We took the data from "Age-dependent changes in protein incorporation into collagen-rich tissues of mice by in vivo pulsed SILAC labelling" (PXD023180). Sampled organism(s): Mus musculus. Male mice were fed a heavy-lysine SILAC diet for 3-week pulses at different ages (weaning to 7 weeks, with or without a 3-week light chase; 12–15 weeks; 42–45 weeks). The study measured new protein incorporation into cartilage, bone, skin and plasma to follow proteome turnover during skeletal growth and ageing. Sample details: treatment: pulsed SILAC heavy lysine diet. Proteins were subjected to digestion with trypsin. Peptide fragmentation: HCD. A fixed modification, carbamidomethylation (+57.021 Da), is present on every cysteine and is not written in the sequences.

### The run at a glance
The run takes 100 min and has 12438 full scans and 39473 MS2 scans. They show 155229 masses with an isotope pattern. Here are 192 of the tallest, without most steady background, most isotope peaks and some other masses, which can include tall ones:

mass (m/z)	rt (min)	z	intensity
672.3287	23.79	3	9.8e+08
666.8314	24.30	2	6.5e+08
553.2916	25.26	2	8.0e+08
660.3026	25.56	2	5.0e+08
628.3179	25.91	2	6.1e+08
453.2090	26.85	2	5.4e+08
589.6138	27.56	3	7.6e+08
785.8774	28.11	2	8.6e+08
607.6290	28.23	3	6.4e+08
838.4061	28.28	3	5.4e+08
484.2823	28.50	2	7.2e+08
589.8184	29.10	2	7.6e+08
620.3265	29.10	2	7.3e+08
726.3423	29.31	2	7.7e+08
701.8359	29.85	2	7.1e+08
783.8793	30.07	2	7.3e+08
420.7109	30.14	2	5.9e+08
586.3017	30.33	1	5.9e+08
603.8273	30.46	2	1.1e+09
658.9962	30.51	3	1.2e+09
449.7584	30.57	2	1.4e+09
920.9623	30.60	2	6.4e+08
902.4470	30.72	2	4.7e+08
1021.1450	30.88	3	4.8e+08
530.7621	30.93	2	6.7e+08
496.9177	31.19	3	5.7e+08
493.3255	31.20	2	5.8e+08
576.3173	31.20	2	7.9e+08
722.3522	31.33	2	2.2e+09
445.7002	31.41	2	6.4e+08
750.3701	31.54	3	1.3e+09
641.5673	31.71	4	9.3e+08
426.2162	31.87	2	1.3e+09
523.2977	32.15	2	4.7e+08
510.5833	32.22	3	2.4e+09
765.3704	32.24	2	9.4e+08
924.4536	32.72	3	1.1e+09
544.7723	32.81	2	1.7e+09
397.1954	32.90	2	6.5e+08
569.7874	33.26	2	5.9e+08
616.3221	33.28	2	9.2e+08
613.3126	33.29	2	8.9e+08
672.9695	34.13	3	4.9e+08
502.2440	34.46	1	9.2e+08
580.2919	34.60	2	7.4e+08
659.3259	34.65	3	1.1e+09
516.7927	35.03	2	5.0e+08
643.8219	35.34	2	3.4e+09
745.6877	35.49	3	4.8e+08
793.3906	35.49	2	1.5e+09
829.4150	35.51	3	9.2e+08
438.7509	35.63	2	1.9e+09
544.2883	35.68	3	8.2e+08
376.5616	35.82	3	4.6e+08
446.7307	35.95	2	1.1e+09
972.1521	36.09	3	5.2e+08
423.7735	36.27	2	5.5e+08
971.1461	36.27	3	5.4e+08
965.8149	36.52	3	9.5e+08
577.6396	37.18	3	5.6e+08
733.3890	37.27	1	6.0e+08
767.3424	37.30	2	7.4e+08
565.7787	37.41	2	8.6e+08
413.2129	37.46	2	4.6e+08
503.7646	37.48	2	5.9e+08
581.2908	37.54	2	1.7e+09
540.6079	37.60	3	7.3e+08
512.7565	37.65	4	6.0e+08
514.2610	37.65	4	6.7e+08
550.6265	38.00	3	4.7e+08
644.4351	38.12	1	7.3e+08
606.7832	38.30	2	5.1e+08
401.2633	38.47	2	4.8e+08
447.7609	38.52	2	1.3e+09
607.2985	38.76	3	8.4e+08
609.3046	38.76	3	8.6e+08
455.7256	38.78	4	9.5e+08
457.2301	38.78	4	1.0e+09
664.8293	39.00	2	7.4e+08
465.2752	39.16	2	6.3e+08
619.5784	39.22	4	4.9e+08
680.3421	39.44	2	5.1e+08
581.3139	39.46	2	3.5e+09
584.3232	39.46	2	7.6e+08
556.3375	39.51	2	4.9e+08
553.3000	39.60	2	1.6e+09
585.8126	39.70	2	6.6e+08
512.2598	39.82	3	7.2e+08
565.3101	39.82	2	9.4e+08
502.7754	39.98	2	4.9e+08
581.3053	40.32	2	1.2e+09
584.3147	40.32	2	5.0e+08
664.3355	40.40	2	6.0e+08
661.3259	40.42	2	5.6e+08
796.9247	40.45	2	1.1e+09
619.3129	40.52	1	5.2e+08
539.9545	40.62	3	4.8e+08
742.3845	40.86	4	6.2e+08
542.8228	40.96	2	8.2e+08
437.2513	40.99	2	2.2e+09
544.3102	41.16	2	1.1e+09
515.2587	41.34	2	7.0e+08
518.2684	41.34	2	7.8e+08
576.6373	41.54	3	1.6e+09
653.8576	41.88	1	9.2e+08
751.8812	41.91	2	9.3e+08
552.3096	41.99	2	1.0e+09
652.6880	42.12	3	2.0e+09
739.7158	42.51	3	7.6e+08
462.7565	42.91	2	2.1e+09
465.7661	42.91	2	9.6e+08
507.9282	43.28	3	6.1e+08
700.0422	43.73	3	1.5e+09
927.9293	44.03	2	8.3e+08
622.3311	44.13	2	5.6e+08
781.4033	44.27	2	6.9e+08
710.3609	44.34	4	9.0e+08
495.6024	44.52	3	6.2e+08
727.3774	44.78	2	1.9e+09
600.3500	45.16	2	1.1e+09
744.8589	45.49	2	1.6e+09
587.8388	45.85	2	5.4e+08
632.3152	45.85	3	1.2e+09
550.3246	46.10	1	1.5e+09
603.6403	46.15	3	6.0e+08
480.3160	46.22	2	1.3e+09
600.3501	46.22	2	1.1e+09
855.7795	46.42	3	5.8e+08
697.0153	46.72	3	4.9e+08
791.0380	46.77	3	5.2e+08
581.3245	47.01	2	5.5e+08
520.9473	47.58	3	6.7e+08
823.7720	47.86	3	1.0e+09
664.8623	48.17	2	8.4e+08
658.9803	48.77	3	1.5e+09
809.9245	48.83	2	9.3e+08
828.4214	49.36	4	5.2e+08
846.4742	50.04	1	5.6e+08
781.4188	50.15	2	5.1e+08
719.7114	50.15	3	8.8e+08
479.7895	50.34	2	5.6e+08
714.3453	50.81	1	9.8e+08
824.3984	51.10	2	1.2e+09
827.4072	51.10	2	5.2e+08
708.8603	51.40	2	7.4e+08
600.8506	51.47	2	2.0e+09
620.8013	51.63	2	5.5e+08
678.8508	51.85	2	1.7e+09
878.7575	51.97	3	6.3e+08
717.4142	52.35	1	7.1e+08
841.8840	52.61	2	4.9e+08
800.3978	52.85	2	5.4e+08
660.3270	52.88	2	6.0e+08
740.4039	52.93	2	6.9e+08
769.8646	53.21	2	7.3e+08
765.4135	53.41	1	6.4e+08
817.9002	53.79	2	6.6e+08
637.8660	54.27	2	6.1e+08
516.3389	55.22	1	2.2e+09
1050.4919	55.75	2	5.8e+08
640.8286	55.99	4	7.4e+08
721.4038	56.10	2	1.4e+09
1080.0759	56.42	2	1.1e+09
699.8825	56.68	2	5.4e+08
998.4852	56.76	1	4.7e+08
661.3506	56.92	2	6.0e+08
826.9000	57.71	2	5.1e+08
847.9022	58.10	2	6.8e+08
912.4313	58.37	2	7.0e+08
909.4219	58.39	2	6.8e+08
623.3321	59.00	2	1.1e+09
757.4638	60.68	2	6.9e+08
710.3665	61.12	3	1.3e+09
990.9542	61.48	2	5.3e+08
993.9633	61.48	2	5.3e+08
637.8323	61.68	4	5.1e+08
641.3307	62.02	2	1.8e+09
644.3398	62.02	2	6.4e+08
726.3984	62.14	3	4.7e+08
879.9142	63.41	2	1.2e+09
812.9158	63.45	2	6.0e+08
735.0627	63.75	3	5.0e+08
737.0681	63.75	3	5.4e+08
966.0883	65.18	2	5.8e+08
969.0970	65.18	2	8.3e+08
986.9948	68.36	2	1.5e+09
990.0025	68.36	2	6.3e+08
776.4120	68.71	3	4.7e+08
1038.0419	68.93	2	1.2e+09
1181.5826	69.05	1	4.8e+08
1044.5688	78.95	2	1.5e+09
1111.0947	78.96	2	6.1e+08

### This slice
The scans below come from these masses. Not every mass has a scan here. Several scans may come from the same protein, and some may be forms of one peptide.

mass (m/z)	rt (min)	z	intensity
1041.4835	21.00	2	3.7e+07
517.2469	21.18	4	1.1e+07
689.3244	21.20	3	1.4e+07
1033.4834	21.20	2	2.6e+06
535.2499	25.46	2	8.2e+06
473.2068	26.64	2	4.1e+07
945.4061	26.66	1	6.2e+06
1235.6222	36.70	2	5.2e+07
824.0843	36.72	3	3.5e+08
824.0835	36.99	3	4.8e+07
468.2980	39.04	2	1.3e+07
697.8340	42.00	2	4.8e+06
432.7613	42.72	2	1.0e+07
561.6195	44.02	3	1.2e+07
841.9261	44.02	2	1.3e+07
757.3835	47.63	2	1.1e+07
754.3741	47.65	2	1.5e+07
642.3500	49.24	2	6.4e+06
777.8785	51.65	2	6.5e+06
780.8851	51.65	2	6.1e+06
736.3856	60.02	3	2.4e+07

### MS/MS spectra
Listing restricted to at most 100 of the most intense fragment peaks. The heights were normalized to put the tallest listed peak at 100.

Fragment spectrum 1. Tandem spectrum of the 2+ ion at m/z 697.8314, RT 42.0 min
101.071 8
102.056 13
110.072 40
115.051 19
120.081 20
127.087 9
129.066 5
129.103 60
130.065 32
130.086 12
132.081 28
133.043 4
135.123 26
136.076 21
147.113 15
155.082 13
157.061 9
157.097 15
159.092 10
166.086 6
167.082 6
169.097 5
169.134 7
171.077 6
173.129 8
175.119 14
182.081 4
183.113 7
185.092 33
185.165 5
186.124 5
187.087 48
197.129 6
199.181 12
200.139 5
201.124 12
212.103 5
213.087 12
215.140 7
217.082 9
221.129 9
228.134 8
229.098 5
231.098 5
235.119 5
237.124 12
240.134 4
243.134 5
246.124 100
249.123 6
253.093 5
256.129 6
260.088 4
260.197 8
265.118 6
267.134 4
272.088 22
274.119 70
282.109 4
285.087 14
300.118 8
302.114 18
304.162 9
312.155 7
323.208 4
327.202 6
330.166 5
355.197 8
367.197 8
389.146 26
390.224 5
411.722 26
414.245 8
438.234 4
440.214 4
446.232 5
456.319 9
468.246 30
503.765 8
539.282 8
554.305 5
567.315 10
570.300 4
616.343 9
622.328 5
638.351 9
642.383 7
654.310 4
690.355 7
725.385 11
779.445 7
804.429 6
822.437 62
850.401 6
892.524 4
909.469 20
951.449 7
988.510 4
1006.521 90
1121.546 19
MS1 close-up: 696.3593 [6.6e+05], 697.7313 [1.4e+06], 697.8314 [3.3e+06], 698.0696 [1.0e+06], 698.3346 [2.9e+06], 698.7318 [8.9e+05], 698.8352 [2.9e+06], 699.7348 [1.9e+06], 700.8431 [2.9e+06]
Explained peaks: y1-H2O at 129.103, y1-NH3 at 130.086, imm Y at 136.076, y1 at 147.113, int(PS-CO) at 157.097, imm W at 159.092, int(PS-H2O) at 167.082, int(VT-CO) at 173.129, int(VT-H2O) at 183.113, int(PS) at 185.092, int(VT) at 201.124, int(DP) at 213.087, a2 at 246.124, int(PSA) at 256.129, b2 at 274.119, int(DPS-H2O) at 282.109, int(DPS) at 300.118, int(WD) at 302.114, int(PSAV) at 355.197, y3 at 367.197, b3 at 389.146, y8++ at 411.722, int(PSPSA) at 440.214, y9-H2O++ at 446.232, y4 at 468.246, y10++ at 503.765, int(PSPSAV) at 539.282, y5 at 567.315, y6 at 638.351, y7 at 725.385, y8-H2O at 804.429, y8 at 822.437, y9 at 909.469, y10-H2O at 988.510, y10 at 1006.521, y11 at 1121.546
Best candidate: SWDPSPSAVTGYK
ID confidence: 99%
From: Collagen alpha-1(XII) chain (Col12a1, Q60847)

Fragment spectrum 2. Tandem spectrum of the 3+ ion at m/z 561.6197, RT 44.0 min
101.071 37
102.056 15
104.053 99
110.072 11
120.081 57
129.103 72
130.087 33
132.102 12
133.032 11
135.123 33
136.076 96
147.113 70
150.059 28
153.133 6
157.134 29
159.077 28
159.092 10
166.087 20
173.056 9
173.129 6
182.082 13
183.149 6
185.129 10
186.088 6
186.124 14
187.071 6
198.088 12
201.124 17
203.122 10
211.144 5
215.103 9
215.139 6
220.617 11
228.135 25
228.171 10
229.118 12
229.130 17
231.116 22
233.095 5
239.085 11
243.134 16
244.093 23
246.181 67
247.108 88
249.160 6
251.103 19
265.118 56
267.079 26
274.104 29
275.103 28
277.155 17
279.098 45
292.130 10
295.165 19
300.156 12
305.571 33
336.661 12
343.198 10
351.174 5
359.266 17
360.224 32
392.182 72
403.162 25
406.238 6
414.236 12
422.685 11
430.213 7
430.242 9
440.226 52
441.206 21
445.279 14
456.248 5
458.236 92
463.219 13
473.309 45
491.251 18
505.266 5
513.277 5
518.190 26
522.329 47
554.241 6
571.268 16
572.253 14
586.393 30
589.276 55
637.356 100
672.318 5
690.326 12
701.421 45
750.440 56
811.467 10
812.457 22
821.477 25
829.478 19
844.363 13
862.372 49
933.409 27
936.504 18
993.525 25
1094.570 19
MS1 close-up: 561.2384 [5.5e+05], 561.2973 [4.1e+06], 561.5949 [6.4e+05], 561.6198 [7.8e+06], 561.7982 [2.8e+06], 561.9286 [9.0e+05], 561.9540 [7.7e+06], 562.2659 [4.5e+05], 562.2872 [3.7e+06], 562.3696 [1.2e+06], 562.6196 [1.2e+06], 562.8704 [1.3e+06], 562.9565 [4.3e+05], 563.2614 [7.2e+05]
Explained peaks: imm M at 104.053, y1-H2O at 129.103, y1-NH3 at 130.087, imm Y at 136.076, y1 at 147.113, int(AI-CO) at 157.134, int(TG) at 159.077, int(GD) at 173.056, int(AI) at 185.129, b2 at 186.124, int(DA) at 187.071, int(ID-CO) at 201.124, b5-H2O++ at 220.617, y2-H2O at 228.171, int(ID) at 229.118, int(TM) at 233.095, int(GDA) at 244.093, y2 at 246.181, int(YL-CO) at 249.160, int(DY-CO) at 251.103, int(TGD) at 274.104, int(YL) at 277.155, int(DY) at 279.098, int(DAI) at 300.156, b7-H2O++ at 336.661, y3 at 359.266, int(IDY) at 392.182, b9-H2O++ at 422.685, a5 at 430.242, b5-H2O at 440.226, b5-NH3 at 441.206, b5 at 458.236, int(AIDY) at 463.219, int(DYLV) at 491.251, int(IDYL) at 505.266, y4 at 522.329, b6-H2O at 571.268, b6-NH3 at 572.253, b6 at 589.276, y5 at 637.356, b7-H2O at 672.318, b7 at 690.326, y6 at 750.440, y7 at 821.477, b9-H2O at 844.363, b9 at 862.372, b10 at 933.409, y8 at 936.504, y9 at 993.525, y10 at 1094.570
Best candidate: KGGNTMTGDAIDYLVK
ID confidence: 99%
From: Collagen alpha-1(XII) chain (Col12a1, Q60847)

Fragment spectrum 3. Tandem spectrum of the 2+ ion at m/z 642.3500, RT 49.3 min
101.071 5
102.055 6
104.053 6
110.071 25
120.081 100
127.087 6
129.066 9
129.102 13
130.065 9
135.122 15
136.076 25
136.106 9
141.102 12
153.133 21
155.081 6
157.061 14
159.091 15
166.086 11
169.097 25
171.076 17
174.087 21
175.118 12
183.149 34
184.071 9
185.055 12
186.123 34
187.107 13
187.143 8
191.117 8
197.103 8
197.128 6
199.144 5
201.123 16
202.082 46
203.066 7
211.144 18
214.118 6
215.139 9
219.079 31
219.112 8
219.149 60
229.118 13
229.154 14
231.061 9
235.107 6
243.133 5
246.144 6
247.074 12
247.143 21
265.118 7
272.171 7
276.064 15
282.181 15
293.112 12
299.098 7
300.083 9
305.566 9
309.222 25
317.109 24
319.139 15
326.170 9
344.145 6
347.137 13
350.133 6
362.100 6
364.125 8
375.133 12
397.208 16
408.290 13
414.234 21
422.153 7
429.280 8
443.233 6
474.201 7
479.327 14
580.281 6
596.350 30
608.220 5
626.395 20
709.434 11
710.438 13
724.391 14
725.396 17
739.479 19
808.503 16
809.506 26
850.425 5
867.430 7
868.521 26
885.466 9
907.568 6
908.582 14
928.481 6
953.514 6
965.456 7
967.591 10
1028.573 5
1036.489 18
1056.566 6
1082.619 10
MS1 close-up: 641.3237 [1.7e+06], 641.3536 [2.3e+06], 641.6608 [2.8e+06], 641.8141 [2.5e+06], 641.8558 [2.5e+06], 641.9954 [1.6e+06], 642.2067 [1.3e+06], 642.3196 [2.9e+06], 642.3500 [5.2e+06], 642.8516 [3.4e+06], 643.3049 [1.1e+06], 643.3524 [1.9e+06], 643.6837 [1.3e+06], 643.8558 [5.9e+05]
Explained peaks: imm E at 102.055, imm F at 120.081, y1-H2O at 135.122, y1-NH3 at 136.106, y1 at 153.133, a2 at 174.087, b2-H2O at 184.071, b2-NH3 at 185.055, b2 at 202.082, b3-H2O at 299.098, b3-NH3 at 300.083, y3 at 309.222, b3 at 317.109, int(DVE) at 344.145, y4 at 408.290, y5 at 479.327, y6 at 626.395, y7 at 739.479, y8 at 868.521, y9 at 967.591, y10 at 1082.619
Best candidate: NSDVEIFAVGVK(+6.02)
ID confidence: 99%
From: Collagen alpha-1(XII) chain (Col12a1, Q60847)

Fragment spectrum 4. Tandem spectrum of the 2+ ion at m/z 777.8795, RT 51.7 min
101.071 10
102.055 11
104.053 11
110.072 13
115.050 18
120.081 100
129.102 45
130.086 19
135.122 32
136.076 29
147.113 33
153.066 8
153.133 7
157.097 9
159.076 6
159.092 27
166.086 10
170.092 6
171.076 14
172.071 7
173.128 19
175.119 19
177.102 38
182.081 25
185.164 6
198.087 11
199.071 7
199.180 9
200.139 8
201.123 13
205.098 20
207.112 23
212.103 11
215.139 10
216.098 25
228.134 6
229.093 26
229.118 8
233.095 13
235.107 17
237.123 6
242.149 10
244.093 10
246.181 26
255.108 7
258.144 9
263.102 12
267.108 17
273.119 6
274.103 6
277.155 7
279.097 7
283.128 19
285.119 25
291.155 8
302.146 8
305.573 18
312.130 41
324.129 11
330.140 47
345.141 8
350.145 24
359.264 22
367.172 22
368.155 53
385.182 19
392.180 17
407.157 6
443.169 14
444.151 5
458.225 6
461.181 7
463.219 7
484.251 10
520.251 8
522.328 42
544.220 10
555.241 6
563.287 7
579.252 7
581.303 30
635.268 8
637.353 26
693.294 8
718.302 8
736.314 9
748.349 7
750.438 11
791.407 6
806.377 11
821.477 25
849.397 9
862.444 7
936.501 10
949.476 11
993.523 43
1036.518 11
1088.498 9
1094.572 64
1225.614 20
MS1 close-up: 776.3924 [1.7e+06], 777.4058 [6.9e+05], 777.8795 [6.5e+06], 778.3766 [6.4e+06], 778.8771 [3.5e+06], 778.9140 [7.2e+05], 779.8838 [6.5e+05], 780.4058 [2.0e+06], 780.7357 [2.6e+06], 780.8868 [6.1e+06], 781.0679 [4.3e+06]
Against scan 2, this peptide measures about 128.09 Da lighter. The peaks in common include scan 2's y3, y4, y5, y6, y7, y8, y9 and y10. Moved by the same mass: scan 2's b5 to 330.140 (b4 here), b6 to 461.181 (b5 here).
Explained peaks: imm M at 104.053, b2 at 115.050, y1-H2O at 129.102, y1-NH3 at 130.086, imm Y at 136.076, y1 at 147.113, b3 at 229.093, int(GDA) at 244.093, y2 at 246.181, int(GNT-H2O) at 255.108, int(GNT) at 273.119, int(TGD) at 274.103, a4 at 302.146, b4-H2O at 312.130, b4 at 330.140, int(TGDA) at 345.141, y3 at 359.264, int(IDY) at 392.180, b5-H2O at 443.169, b5-NH3 at 444.151, b5 at 461.181, int(AIDY) at 463.219, y4 at 522.328, b6-H2O at 544.220, y5 at 637.353, y6 at 750.438, y7 at 821.477, y8 at 936.501, y9 at 993.523, y10 at 1094.572, y11 at 1225.614
Best candidate: GGNTMTGDAIDYLVK
ID confidence: 99%
From: Collagen alpha-1(XII) chain (Col12a1, Q60847)

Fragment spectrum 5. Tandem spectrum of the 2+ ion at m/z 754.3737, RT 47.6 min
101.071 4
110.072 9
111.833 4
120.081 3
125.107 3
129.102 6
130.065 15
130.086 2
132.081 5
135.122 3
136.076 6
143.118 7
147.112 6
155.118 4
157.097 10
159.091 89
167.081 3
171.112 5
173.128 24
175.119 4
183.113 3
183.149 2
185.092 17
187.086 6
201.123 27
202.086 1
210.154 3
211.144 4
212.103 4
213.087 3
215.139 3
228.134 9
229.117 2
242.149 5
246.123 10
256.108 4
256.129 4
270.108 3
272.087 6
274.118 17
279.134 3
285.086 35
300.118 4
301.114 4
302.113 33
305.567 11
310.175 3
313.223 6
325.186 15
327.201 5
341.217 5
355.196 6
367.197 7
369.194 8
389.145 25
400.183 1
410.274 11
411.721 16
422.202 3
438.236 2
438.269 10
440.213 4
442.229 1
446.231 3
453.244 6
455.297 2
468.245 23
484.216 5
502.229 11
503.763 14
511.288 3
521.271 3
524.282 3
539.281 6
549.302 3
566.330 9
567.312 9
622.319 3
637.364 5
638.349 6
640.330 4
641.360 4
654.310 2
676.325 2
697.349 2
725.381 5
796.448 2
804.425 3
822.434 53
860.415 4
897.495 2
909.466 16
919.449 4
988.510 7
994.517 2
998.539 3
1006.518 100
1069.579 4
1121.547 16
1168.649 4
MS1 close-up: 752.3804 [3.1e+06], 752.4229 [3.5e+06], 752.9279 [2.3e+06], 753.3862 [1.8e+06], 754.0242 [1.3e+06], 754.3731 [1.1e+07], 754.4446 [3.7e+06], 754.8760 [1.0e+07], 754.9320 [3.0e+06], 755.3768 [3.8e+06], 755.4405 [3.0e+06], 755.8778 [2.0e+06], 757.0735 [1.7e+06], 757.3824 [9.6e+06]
Relative to scan 1, this peptide measures about 113.08 Da heavier. The peaks in common include scan 1's y6, y7, y8, y8++, y9, y10, y10++ and y11. Moved by the same mass: that scan's b3 to 502.229 (b4 here).
Explained peaks: y1-H2O at 129.102, y1-NH3 at 130.086, imm Y at 136.076, int(AV-CO) at 143.118, y1 at 147.112, int(PS-CO) at 157.097, imm W at 159.091, int(PS-H2O) at 167.081, int(AV) at 171.112, a2 at 173.128, b2-H2O at 183.113, int(PS) at 185.092, b2 at 201.123, int(DP) at 213.087, int(SW-CO) at 246.123, int(SW-H2O) at 256.108, int(PSA) at 256.129, int(SW) at 274.118, int(DPS) at 300.118, int(WD) at 302.113, y2 at 310.175, int(PSAV) at 355.196, y3 at 367.197, b3-H2O at 369.194, int(SWD) at 389.145, y8++ at 411.721, int(PSPSA) at 440.213, y9-H2O++ at 446.231, y4 at 468.245, b4-H2O at 484.216, b4 at 502.229, y10++ at 503.763, int(PSPSAV) at 539.281, y5-H2O at 549.302, y5 at 567.312, y6 at 638.349, y12++ at 654.310, y7 at 725.381, y8-H2O at 804.425, y8 at 822.434, y9 at 909.466, y10-H2O at 988.510, y10 at 1006.518, y11 at 1121.547
Best candidate: LSWDPSPSAVTGYK
ID confidence: 99%
From: Collagen alpha-1(XII) chain (Col12a1, Q60847)

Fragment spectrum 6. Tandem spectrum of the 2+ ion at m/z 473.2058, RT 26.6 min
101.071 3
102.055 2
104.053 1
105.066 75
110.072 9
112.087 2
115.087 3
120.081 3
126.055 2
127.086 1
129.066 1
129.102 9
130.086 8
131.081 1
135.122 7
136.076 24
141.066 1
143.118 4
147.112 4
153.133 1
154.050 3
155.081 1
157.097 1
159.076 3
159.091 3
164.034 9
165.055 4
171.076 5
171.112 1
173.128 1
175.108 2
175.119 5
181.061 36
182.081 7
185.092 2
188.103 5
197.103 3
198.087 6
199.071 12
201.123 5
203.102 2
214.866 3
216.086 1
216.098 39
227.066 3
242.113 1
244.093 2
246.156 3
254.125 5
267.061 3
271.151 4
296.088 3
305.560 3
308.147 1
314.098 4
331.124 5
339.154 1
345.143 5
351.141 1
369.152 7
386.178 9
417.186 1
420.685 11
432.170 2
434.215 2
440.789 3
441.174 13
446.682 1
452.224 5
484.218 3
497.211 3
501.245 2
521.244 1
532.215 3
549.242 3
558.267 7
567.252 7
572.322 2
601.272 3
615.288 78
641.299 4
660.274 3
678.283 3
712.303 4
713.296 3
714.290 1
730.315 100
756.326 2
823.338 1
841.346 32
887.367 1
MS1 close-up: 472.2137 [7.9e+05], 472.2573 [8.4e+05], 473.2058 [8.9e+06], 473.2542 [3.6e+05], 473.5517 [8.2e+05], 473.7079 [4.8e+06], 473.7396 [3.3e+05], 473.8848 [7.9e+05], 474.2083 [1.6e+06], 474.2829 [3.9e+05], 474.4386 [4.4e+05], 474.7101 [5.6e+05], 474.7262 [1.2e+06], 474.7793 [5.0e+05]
Explained peaks: imm Q at 101.071, imm R-NH3 at 112.087, imm Y at 136.076, y1 at 182.081, a2 at 188.103, b2-H2O at 198.087, b2-NH3 at 199.071, b2 at 216.098, int(QD) at 244.093, int(GGR) at 271.151, y5++ at 308.147, b3-NH3 at 314.098, b3 at 331.124, y2 at 345.143, int(DGGR) at 386.178, y7-H2O++ at 420.685, int(GGRY) at 434.215, y3-NH3 at 484.218, y3 at 501.245, y4 at 558.267, b6 at 601.272, y5 at 615.288, y6-H2O at 712.303, y6 at 730.315, y7-NH3 at 841.346
Best candidate: SQDGGRYY
ID confidence: 99%
From: Collagen alpha-1(I) chain (Col1a1, P11087)

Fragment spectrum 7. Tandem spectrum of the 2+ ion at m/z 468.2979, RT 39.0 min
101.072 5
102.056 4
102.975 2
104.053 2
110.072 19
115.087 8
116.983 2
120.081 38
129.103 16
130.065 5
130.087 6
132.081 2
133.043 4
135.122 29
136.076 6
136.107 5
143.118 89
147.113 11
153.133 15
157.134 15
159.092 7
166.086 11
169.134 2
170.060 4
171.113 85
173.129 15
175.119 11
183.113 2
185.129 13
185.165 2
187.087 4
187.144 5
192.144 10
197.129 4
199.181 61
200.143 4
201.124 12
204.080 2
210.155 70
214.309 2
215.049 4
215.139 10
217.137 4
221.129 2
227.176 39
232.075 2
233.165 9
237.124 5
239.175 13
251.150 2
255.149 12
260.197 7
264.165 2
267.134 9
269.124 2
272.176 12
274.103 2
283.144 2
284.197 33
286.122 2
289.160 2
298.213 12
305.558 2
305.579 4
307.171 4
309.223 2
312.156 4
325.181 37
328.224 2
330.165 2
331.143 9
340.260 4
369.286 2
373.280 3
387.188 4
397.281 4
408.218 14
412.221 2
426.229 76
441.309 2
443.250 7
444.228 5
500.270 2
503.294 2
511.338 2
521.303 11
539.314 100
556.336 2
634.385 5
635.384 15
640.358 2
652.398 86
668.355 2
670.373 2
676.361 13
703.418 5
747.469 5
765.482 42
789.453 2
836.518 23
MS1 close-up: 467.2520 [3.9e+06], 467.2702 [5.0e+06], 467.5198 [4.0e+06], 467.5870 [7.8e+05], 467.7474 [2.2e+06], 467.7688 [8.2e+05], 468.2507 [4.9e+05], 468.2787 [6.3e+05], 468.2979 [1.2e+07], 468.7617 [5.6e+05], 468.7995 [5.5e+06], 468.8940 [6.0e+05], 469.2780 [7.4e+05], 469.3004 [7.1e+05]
Explained peaks: y1-H2O at 135.122, y1-NH3 at 136.107, a2 at 143.118, y1 at 153.133, int(AI-CO) at 157.134, b2 at 171.113, int(AI) at 185.129, int(IT-CO) at 187.144, y2-H2O at 192.144, int(IT-H2O) at 197.129, int(II-CO) at 199.181, y2 at 210.155, int(IT) at 215.139, int(II) at 227.176, int(TDG) at 274.103, b3 at 284.197, int(AII) at 298.213, y3-H2O at 307.171, int(ITD-H2O) at 312.156, y3 at 325.181, int(IIT) at 328.224, int(ITD) at 330.165, int(III) at 340.260, a4 at 369.286, int(ITDG) at 387.188, b4 at 397.281, y4-H2O at 408.218, y4 at 426.229, int(IIIT) at 441.309, int(IITD) at 443.250, y5-H2O at 521.303, y5 at 539.314, y6-H2O at 634.385, y6 at 652.398, y7-H2O at 747.469, y7 at 765.482, y8 at 836.518
Best candidate: VAIIITDGK(+6.02)
ID confidence: 99%
From: Collagen alpha-1(XII) chain (Col12a1, Q60847)

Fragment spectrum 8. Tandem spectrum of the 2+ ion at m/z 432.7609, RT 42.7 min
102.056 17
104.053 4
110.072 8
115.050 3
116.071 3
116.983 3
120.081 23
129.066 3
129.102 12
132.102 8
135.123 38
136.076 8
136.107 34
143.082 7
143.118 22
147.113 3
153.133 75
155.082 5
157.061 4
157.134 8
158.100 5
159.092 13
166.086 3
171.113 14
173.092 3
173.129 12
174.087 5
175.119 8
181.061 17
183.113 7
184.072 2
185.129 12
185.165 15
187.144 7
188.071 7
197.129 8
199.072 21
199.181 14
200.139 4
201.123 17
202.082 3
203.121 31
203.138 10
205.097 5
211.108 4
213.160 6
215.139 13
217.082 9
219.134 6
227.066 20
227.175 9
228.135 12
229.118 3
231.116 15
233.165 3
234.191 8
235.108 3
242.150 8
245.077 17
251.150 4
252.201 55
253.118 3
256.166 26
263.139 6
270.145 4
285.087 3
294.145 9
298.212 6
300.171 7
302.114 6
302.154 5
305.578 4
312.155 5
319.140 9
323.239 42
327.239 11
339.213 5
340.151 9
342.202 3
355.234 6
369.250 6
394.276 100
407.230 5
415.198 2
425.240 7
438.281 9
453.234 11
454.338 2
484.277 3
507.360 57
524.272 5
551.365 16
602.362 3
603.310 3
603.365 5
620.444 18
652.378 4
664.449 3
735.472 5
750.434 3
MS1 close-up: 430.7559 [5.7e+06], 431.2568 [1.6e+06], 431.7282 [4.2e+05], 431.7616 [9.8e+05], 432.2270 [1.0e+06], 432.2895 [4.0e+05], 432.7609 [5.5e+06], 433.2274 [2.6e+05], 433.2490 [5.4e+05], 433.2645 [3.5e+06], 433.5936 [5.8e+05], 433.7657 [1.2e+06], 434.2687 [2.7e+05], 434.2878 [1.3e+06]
Explained peaks: a1 at 102.056, y1-H2O at 135.123, y1-NH3 at 136.107, int(AA) at 143.082, int(AV-CO) at 143.118, y1 at 153.133, int(LA-CO) at 157.134, int(AV) at 171.113, int(LA) at 185.129, int(LL-CO) at 199.181, int(DL-CO) at 201.123, a2 at 217.082, b2-H2O at 227.066, int(LL) at 227.175, int(DL) at 229.118, y2-H2O at 234.191, int(AAV) at 242.150, b2 at 245.077, y2 at 252.201, int(LAA) at 256.166, int(LLA) at 298.212, y3 at 323.239, b3-H2O at 340.151, int(DLL) at 342.202, int(LAAV) at 355.234, int(LLAA) at 369.250, y4 at 394.276, b4-H2O at 453.234, y5 at 507.360, b5-H2O at 524.272, y6 at 620.444, y7 at 735.472
Best candidate: EDLLAAVK(+6.02)
ID confidence: 99%
From: Collagen alpha-1(XII) chain (Col12a1, Q60847)

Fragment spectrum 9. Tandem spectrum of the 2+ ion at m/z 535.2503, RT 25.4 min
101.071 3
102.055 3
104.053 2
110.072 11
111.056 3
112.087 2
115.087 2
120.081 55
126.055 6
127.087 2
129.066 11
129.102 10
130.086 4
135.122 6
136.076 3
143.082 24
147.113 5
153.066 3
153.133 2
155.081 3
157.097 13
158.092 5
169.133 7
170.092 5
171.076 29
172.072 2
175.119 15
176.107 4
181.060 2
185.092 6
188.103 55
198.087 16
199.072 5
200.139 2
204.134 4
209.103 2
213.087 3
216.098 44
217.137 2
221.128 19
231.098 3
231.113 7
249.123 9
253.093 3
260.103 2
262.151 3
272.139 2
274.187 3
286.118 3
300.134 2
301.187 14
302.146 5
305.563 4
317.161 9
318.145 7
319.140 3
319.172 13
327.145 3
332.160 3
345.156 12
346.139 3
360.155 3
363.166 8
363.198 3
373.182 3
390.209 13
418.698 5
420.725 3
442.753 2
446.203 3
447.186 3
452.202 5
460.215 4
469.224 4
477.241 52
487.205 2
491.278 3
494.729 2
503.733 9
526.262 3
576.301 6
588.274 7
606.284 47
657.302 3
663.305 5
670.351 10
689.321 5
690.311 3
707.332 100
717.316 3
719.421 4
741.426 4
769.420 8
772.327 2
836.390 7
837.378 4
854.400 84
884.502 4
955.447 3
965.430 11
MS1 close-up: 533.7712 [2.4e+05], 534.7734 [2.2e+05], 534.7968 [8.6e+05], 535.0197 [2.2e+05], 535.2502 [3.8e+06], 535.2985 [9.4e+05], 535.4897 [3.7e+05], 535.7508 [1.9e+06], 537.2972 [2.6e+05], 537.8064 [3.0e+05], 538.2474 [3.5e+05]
Explained peaks: int(AG-CO) at 101.071, imm E at 102.055, imm R-NH3 at 112.087, imm F at 120.081, int(AG) at 129.066, y1-NH3 at 158.092, y1 at 175.119, a2 at 188.103, b2-H2O at 198.087, b2-NH3 at 199.072, int(TE-H2O) at 213.087, b2 at 216.098, int(TF-CO) at 221.128, int(TE) at 231.098, int(TF-H2O) at 231.113, int(TF) at 249.123, y2 at 262.151, y3-NH3 at 302.146, y3 at 319.172, b3-H2O at 345.156, b3-NH3 at 346.139, b3 at 363.166, y4-NH3 at 373.182, y4 at 390.209, y8-H2O++ at 418.698, b4-H2O at 446.203, b4-NH3 at 447.186, y5-NH3 at 460.215, y9-H2O++ at 469.224, y5 at 477.241, y6-H2O at 588.274, y6 at 606.284, y7-H2O at 689.321, y7-NH3 at 690.311, y7 at 707.332, y8-H2O at 836.390, y8-NH3 at 837.378, y8 at 854.400, y9 at 955.447
Best candidate: NTFTESAGSR
ID confidence: 99%
From: Collagen alpha-1(XII) chain (Col12a1, Q60847)

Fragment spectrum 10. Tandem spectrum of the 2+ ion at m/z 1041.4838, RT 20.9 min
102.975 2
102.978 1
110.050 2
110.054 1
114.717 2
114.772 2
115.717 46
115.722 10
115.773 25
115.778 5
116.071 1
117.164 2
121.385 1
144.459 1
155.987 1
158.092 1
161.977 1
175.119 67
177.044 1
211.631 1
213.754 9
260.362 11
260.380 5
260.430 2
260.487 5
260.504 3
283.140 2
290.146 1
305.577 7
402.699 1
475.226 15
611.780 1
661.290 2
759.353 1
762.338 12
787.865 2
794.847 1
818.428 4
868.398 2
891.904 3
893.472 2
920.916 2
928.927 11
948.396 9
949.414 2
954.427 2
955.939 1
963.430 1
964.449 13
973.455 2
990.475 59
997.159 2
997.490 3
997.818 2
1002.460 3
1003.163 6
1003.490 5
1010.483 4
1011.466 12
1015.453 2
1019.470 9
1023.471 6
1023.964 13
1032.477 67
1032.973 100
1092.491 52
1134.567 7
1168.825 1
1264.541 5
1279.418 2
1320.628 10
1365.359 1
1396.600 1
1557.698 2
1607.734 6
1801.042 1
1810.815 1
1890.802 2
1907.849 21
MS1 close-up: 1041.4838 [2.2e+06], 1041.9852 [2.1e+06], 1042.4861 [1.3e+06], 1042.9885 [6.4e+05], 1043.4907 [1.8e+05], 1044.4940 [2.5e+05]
Explained peaks: none
Best candidate: unknown

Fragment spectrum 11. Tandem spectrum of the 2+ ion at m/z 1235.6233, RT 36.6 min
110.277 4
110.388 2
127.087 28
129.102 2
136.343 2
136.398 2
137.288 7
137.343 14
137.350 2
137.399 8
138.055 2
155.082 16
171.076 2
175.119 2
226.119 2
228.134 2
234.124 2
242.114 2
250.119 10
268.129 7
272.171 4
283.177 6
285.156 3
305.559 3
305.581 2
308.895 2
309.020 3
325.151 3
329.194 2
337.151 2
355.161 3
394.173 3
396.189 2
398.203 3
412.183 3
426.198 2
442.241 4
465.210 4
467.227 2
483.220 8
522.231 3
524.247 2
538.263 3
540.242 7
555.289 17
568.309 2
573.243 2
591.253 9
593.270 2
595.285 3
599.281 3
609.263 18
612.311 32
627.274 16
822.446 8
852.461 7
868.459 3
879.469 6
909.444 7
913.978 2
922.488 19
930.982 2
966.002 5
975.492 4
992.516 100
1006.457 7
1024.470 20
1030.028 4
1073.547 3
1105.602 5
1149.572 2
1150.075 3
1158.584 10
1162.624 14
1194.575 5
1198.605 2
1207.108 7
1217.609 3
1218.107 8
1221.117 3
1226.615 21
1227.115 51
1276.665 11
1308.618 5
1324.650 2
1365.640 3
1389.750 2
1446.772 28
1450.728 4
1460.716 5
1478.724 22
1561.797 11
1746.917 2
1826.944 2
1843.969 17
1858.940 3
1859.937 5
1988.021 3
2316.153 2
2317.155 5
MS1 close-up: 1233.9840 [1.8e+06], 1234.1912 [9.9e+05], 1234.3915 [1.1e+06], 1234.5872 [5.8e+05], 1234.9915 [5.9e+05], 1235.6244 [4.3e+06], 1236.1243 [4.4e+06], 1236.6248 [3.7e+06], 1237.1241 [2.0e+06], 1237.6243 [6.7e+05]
Explained peaks: a2 at 127.087, b2 at 155.082, int(P(+15.99)G) at 171.076, y1 at 175.119, int(LN) at 228.134, int(GSP) at 242.114, b3-H2O at 250.119, b3 at 268.129, y2 at 272.171, int(PGK) at 283.177, int(GLN) at 285.156, b4 at 325.151, y3 at 329.194, int(PP(+15.99)GS) at 355.161, b5-H2O at 394.173, int(PGKD) at 398.203, b5 at 412.183, int(PP(+15.99)GSA) at 426.198, y4 at 442.241, b6-H2O at 465.210, b6 at 483.220, b7-H2O at 522.231, y5-NH3 at 538.263, b7 at 540.242, y5 at 555.289, int(PGKDGL) at 568.309, y6-NH3 at 595.285, a8 at 599.281, b8-H2O at 609.263, y6 at 612.311, b8 at 627.274, y8 at 822.446, y9 at 879.469, b11 at 909.444, y19-NH3++ at 913.978, y19++ at 922.488, y20++ at 966.002, y10-NH3 at 975.492, y10 at 992.516, b12-H2O at 1006.457, b12 at 1024.470, y22++ at 1030.028, y23++ at 1073.547, y11 at 1105.602, y25-H2O++ at 1149.572, y25-NH3++ at 1150.075, y25++ at 1158.584, y12 at 1162.624, b14 at 1194.575, y26-NH3++ at 1198.605, y26++ at 1207.108, parent-H2O++ at 1226.615, parent-NH3++ at 1227.115, y13 at 1276.665, b15 at 1308.618, b16 at 1365.640, y14 at 1389.750, y15 at 1446.772, a17 at 1450.728, b17-H2O at 1460.716, b17 at 1478.724, y16 at 1561.797, y18 at 1746.917, y19-NH3 at 1826.944, y19 at 1843.969, b21 at 1858.940, b21 isotope at 1859.937, y21 at 1988.021, y25 at 2316.153, y25 isotope at 2317.155
Best candidate: GPP(+15.99)GSAGSPGKDGLNGLP(+15.99)GPIGP(+15.99)P(+15.99)GPR
ID confidence: 90%
From: Collagen alpha-1(I) chain (Col1a1, P11087)

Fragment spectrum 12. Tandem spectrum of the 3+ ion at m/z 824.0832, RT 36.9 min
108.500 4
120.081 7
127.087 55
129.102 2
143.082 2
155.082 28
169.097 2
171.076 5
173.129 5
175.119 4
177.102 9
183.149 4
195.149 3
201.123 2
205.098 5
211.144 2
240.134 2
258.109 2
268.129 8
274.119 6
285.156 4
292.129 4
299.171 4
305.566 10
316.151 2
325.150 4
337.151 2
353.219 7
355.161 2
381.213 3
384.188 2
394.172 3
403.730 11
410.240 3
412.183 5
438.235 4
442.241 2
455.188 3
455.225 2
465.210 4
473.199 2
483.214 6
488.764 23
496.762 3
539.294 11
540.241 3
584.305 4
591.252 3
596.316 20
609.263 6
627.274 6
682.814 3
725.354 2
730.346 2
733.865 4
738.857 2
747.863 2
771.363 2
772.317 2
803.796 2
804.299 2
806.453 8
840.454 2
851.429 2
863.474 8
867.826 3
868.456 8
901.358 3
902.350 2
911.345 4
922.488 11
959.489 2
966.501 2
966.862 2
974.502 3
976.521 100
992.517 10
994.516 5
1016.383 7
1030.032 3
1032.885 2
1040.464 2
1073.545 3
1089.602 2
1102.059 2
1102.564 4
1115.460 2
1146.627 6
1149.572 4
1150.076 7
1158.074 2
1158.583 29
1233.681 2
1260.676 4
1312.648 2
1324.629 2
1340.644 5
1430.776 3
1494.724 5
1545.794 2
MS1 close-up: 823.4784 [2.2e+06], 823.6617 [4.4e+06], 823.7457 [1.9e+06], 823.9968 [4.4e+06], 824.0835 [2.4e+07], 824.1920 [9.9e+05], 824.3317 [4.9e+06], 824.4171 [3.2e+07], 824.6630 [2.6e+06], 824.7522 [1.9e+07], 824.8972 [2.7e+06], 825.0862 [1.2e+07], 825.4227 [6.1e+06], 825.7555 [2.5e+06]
Same neutral mass as scan 11, at another charge and at about the same time. A modification may sit on another residue here, which would move the fragments between the two sites. The peaks in common include scan 11's b7, b8, y1, y4, y19++, y22++, y23++ and y25++.
Explained peaks: a2 at 127.087, int(P(+15.99)G-CO) at 143.082, b2 at 155.082, int(P(+15.99)G) at 171.076, y1 at 175.119, int(PI-CO) at 183.149, int(PI) at 211.144, a3 at 240.134, int(P(+15.99)GS) at 258.109, b3 at 268.129, int(GLN) at 285.156, int(P(+15.99)GK) at 299.171, b4 at 325.150, int(PP(+15.99)GS) at 355.161, int(LP(+15.99)GP) at 381.213, a5 at 384.188, b5-H2O at 394.172, y8++ at 403.730, b5 at 412.183, int(P(+15.99)GPIG) at 438.235, y4 at 442.241, b6-H2O at 465.210, int(P(+15.99)GSAGS) at 473.199, y10++ at 488.764, y5 at 539.294, b7 at 540.241, int(P(+15.99)GKDGL) at 584.305, y6 at 596.316, b8-H2O at 609.263, b8 at 627.274, b16-NH3++ at 682.814, b17-H2O++ at 738.857, b17++ at 747.863, y8 at 806.453, y9 at 863.474, y19++ at 922.488, y10-NH3 at 959.489, y10 at 976.521, y21++ at 994.516, y22++ at 1030.032, b12 at 1040.464, y23++ at 1073.545, y11 at 1089.602, y24++ at 1102.059, y24++ isotope at 1102.564, y12 at 1146.627, y25-H2O++ at 1149.572, y25-NH3++ at 1150.076, y25++ at 1158.583, y13 at 1260.676, y15 at 1430.776, b17 at 1494.724, y16 at 1545.794
Best candidate: GPP(+15.99)GSAGSP(+15.99)GKDGLNGLP(+15.99)GPIGPP(+15.99)GPR
ID confidence: 70%
Lower-ranked matches: anything else (30%)
From: Collagen alpha-1(I) chain (Col1a1, P11087), if the peptide is right

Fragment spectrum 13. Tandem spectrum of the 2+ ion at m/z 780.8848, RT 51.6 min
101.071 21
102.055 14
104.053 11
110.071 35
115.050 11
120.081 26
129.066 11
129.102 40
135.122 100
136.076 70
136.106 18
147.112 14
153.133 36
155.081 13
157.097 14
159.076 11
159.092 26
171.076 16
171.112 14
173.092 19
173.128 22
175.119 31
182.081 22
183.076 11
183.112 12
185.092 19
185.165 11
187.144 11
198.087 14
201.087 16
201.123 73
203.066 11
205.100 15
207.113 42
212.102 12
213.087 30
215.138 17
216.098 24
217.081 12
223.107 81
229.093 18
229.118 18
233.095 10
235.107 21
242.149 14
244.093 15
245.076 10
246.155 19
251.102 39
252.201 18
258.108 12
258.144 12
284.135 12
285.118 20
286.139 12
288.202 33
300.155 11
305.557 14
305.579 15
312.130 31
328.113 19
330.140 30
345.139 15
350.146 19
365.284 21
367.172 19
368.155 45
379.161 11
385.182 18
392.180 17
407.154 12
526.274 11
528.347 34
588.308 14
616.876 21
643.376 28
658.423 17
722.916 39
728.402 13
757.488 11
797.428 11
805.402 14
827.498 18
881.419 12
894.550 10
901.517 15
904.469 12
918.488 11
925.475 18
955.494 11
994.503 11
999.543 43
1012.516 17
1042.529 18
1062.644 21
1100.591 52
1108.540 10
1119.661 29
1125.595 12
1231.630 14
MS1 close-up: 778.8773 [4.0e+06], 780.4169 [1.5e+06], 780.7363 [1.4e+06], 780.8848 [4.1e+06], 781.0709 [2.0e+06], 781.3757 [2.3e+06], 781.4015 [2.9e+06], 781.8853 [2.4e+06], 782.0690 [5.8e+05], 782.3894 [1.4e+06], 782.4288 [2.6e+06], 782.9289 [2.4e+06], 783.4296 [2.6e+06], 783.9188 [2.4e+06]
Relative to scan 4, the neutral mass is about 6.01 Da heavier. The peaks in common include that scan's b2, b3 and b4. Moved by the same mass: that scan's y3 to 365.284, y4 to 528.347, y5 to 643.376, y7 to 827.498, y9 to 999.543.
Explained peaks: imm M at 104.053, b2 at 115.050, y1-H2O at 135.122, imm Y at 136.076, y1-NH3 at 136.106, y1 at 153.133, b3 at 229.093, int(GDA) at 244.093, y2 at 252.201, int(DAI) at 300.155, b4-H2O at 312.130, b4 at 330.140, int(TGDA) at 345.139, y3 at 365.284, int(IDY) at 392.180, y4 at 528.347, y5 at 643.376, y7 at 827.498, y9 at 999.543, y10 at 1100.591, y11 at 1231.630
Best candidate: GGNTMTGDAIDYLVK(+6.02)
ID confidence: 99%
From: Collagen alpha-1(XII) chain (Col12a1, Q60847)

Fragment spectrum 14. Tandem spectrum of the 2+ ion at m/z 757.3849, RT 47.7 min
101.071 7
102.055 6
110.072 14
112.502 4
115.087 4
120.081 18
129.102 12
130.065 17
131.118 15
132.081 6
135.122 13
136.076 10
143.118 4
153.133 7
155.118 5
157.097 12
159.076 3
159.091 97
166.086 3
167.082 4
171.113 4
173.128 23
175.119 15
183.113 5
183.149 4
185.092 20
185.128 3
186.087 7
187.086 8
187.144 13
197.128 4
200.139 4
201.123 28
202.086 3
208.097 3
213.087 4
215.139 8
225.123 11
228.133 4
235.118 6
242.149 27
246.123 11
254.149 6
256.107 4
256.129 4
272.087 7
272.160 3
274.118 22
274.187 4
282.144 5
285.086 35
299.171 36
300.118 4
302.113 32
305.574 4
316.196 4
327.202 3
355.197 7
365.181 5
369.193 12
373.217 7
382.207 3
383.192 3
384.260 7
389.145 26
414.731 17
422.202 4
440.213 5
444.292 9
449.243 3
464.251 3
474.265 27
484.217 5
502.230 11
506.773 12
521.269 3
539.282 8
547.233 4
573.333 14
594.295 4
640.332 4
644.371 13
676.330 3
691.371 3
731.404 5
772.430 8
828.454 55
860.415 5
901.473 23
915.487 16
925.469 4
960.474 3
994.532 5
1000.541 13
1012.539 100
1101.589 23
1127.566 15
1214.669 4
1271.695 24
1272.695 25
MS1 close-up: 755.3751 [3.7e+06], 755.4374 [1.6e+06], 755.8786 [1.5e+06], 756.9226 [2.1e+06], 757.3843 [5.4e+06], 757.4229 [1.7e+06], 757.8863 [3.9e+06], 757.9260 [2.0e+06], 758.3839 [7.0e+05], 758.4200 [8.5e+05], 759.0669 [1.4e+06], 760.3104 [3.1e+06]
Relative to scan 5, the neutral mass is about 6.02 Da heavier. Shared peaks include that scan's b2 and b4. Moved by the same mass: scan 5's y1 to 153.133, y2 to 316.196, y3 to 373.217, y4 to 474.265, y5 to 573.333.
Explained peaks: y1-H2O at 135.122, imm Y at 136.076, int(AV-CO) at 143.118, y1 at 153.133, int(PS-CO) at 157.097, int(SA) at 159.076, imm W at 159.091, int(PS-H2O) at 167.082, int(AV) at 171.113, a2 at 173.128, b2-H2O at 183.113, int(PS) at 185.092, b2 at 201.123, int(DP) at 213.087, int(SW-CO) at 246.123, int(AVT-H2O) at 254.149, int(SW-H2O) at 256.107, int(PSA) at 256.129, int(AVT) at 272.160, int(SW) at 274.118, int(PSP) at 282.144, y2-NH3 at 299.171, int(DPS) at 300.118, int(WD) at 302.113, y2 at 316.196, int(PSAV) at 355.197, b3-H2O at 369.193, y3 at 373.217, int(SWD) at 389.145, y8++ at 414.731, int(PSPSA) at 440.213, y9-H2O++ at 449.243, y4 at 474.265, b4-H2O at 484.217, b4 at 502.230, y10++ at 506.773, int(PSPSAV) at 539.282, y5 at 573.333, y6 at 644.371, y7 at 731.404, y8 at 828.454, y9 at 915.487, y10-H2O at 994.532, y10 at 1012.539, y11 at 1127.566
Best candidate: LSWDPSPSAVTGYK(+6.02)
ID confidence: 99%
From: Collagen alpha-1(XII) chain (Col12a1, Q60847)

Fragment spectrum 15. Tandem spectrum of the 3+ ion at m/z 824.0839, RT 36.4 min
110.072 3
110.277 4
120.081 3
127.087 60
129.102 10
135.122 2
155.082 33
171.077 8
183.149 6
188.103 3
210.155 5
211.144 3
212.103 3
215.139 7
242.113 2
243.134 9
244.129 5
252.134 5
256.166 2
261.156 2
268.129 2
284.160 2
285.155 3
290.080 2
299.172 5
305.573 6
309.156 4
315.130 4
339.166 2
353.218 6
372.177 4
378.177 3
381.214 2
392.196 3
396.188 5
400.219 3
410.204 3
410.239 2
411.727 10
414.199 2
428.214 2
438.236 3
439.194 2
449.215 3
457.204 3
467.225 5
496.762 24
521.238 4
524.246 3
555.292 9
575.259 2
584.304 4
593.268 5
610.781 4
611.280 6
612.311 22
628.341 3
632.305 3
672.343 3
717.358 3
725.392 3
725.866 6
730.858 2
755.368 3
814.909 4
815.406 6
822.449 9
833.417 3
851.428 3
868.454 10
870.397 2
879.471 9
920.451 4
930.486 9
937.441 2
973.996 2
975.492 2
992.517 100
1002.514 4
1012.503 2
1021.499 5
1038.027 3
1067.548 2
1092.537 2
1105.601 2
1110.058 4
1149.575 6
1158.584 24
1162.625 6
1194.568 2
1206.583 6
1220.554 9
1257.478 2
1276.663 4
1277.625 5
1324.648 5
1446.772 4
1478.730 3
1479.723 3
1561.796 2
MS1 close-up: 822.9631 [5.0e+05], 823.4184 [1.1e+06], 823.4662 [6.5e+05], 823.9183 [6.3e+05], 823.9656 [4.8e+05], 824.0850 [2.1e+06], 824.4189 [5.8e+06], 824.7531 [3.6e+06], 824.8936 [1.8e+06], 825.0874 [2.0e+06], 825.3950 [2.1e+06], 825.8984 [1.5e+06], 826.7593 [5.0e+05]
Explained peaks: a2 at 127.087, b2 at 155.082, int(P(+15.99)G) at 171.077, int(PI-CO) at 183.149, int(PI) at 211.144, int(PGS) at 242.113, int(KD) at 244.129, b3 at 252.134, int(P(+15.99)GP) at 268.129, int(GLP(+15.99)) at 284.160, int(GLN) at 285.155, int(P(+15.99)GK) at 299.172, b4 at 309.156, int(GSP(+15.99)G) at 315.130, int(PPGS) at 339.166, b5-H2O at 378.177, int(LP(+15.99)GP) at 381.214, b5 at 396.188, int(PPGSA) at 410.204, y8++ at 411.727, int(P(+15.99)GKD) at 414.199, int(P(+15.99)GPIG) at 438.236, b6-H2O at 449.215, int(PGSAGS) at 457.204, b6 at 467.225, y10++ at 496.762, b7 at 524.246, y5 at 555.292, int(P(+15.99)GKDGL) at 584.304, b8-H2O at 593.268, b8 at 611.280, y6 at 612.311, y7 at 725.392, b17-H2O++ at 730.858, y8 at 822.449, y9 at 879.471, y19++ at 930.486, y20++ at 973.996, y10-NH3 at 975.492, y10 at 992.517, y21++ at 1002.514, y22++ at 1038.027, y11 at 1105.601, y24++ at 1110.058, y25-H2O++ at 1149.575, y25++ at 1158.584, y12 at 1162.625, b14 at 1194.568, y13 at 1276.663, y15 at 1446.772, b17 at 1478.730, b17 isotope at 1479.723, y16 at 1561.796
Best candidate: GPPGSAGSP(+15.99)GKDGLNGLP(+15.99)GPIGPP(+15.99)GP(+15.99)R
ID confidence: 35%
Lower-ranked matches: GPPGSAGSP(+15.99)GKDGLNGLP(+15.99)GPIGP(+15.99)P(+15.99)GPR (35%); anything else (30%)
From: Collagen alpha-1(I) chain (Col1a1, P11087), if the peptide is right

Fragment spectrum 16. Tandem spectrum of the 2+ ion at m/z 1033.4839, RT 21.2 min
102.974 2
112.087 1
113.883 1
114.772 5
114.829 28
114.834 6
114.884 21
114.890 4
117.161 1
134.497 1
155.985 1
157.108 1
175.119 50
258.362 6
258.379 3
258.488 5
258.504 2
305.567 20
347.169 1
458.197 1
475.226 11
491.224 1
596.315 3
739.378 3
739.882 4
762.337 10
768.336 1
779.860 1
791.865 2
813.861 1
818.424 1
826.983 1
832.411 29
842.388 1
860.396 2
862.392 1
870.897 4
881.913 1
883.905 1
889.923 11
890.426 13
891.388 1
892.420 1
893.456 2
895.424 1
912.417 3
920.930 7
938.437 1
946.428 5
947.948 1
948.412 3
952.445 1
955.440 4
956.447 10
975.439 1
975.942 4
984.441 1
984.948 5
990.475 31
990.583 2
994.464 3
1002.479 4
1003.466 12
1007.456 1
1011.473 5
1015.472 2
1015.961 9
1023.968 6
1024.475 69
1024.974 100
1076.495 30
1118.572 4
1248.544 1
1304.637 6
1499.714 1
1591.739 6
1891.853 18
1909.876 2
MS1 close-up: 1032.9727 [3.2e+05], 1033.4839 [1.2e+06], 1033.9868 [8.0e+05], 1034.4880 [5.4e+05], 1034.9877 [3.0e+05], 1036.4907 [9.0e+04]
Explained peaks: imm R-NH3 at 112.087, y1-H2O at 157.108, y1 at 175.119, y3 at 347.169, y4-NH3 at 458.197, y4 at 475.226, b6-NH3 at 491.224, y7 at 762.337, y15++ at 779.860, b9 at 818.424, y17-NH3++ at 883.905, y8 at 891.388, y17++ at 892.420, y18-NH3++ at 912.417, y18++ at 920.930, b20++ at 946.428, y19++ at 956.447, b11 at 990.475, parent-H2O++ at 1024.475, parent-NH3++ at 1024.974, y10 at 1076.495, b12 at 1118.572, y12 at 1248.544, b14 at 1304.637, b17 at 1591.739, b20 at 1891.853
Best candidate: GPAGPQGPRGDKGETGEQGDR
ID confidence: 99%
From: Collagen alpha-1(I) chain (Col1a1, P11087)

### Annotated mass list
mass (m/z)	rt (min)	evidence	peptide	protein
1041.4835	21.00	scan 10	not assigned	-
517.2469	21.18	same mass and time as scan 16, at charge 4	GPAGPQGPRGDKGETGEQGDR	Col1a1
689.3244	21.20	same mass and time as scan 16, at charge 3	GPAGPQGPRGDKGETGEQGDR	Col1a1
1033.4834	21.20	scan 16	GPAGPQGPRGDKGETGEQGDR	Col1a1
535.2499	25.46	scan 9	NTFTESAGSR	Col12a1
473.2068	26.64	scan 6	SQDGGRYY	Col1a1
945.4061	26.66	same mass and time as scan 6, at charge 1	SQDGGRYY	Col1a1
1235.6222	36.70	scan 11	GPP(+15.99)GSAGSPGKDGLNGLP(+15.99)GPIGP(+15.99)P(+15.99)GPR	Col1a1
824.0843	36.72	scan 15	GPPGSAGSP(+15.99)GKDGLNGLP(+15.99)GPIGPP(+15.99)GP(+15.99)R (only a guess)	Col1a1, if the peptide is right
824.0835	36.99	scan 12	GPP(+15.99)GSAGSP(+15.99)GKDGLNGLP(+15.99)GPIGPP(+15.99)GPR (uncertain)	Col1a1, if the peptide is right
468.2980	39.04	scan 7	VAIIITDGK(+6.02)	Col12a1
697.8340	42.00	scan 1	SWDPSPSAVTGYK	Col12a1
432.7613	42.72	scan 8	EDLLAAVK(+6.02)	Col12a1
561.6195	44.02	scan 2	KGGNTMTGDAIDYLVK	Col12a1
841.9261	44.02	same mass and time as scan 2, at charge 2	KGGNTMTGDAIDYLVK	Col12a1
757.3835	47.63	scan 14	LSWDPSPSAVTGYK(+6.02)	Col12a1
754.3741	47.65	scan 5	LSWDPSPSAVTGYK	Col12a1
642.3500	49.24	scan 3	NSDVEIFAVGVK(+6.02)	Col12a1
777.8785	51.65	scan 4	GGNTMTGDAIDYLVK	Col12a1
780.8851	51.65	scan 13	GGNTMTGDAIDYLVK(+6.02)	Col12a1
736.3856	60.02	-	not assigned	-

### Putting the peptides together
- Scans 1, 2, 3, 4, 5, 7, 8, 9, 13 and 14: 8 peptides of Collagen alpha-1(XII) chain (Col12a1, Q60847). These scans cover residues 201-208, 213-238, 244-252, 352-365 and 566-577 of its 3120 residues.
- Scans 6, 11 and 16: 3 peptides of Collagen alpha-1(I) chain (Col1a1, P11087). These scans cover residues 1074-1094, 1131-1157 and 1198-1205 of its 1453 residues. Scans 12 and 15 may belong here too.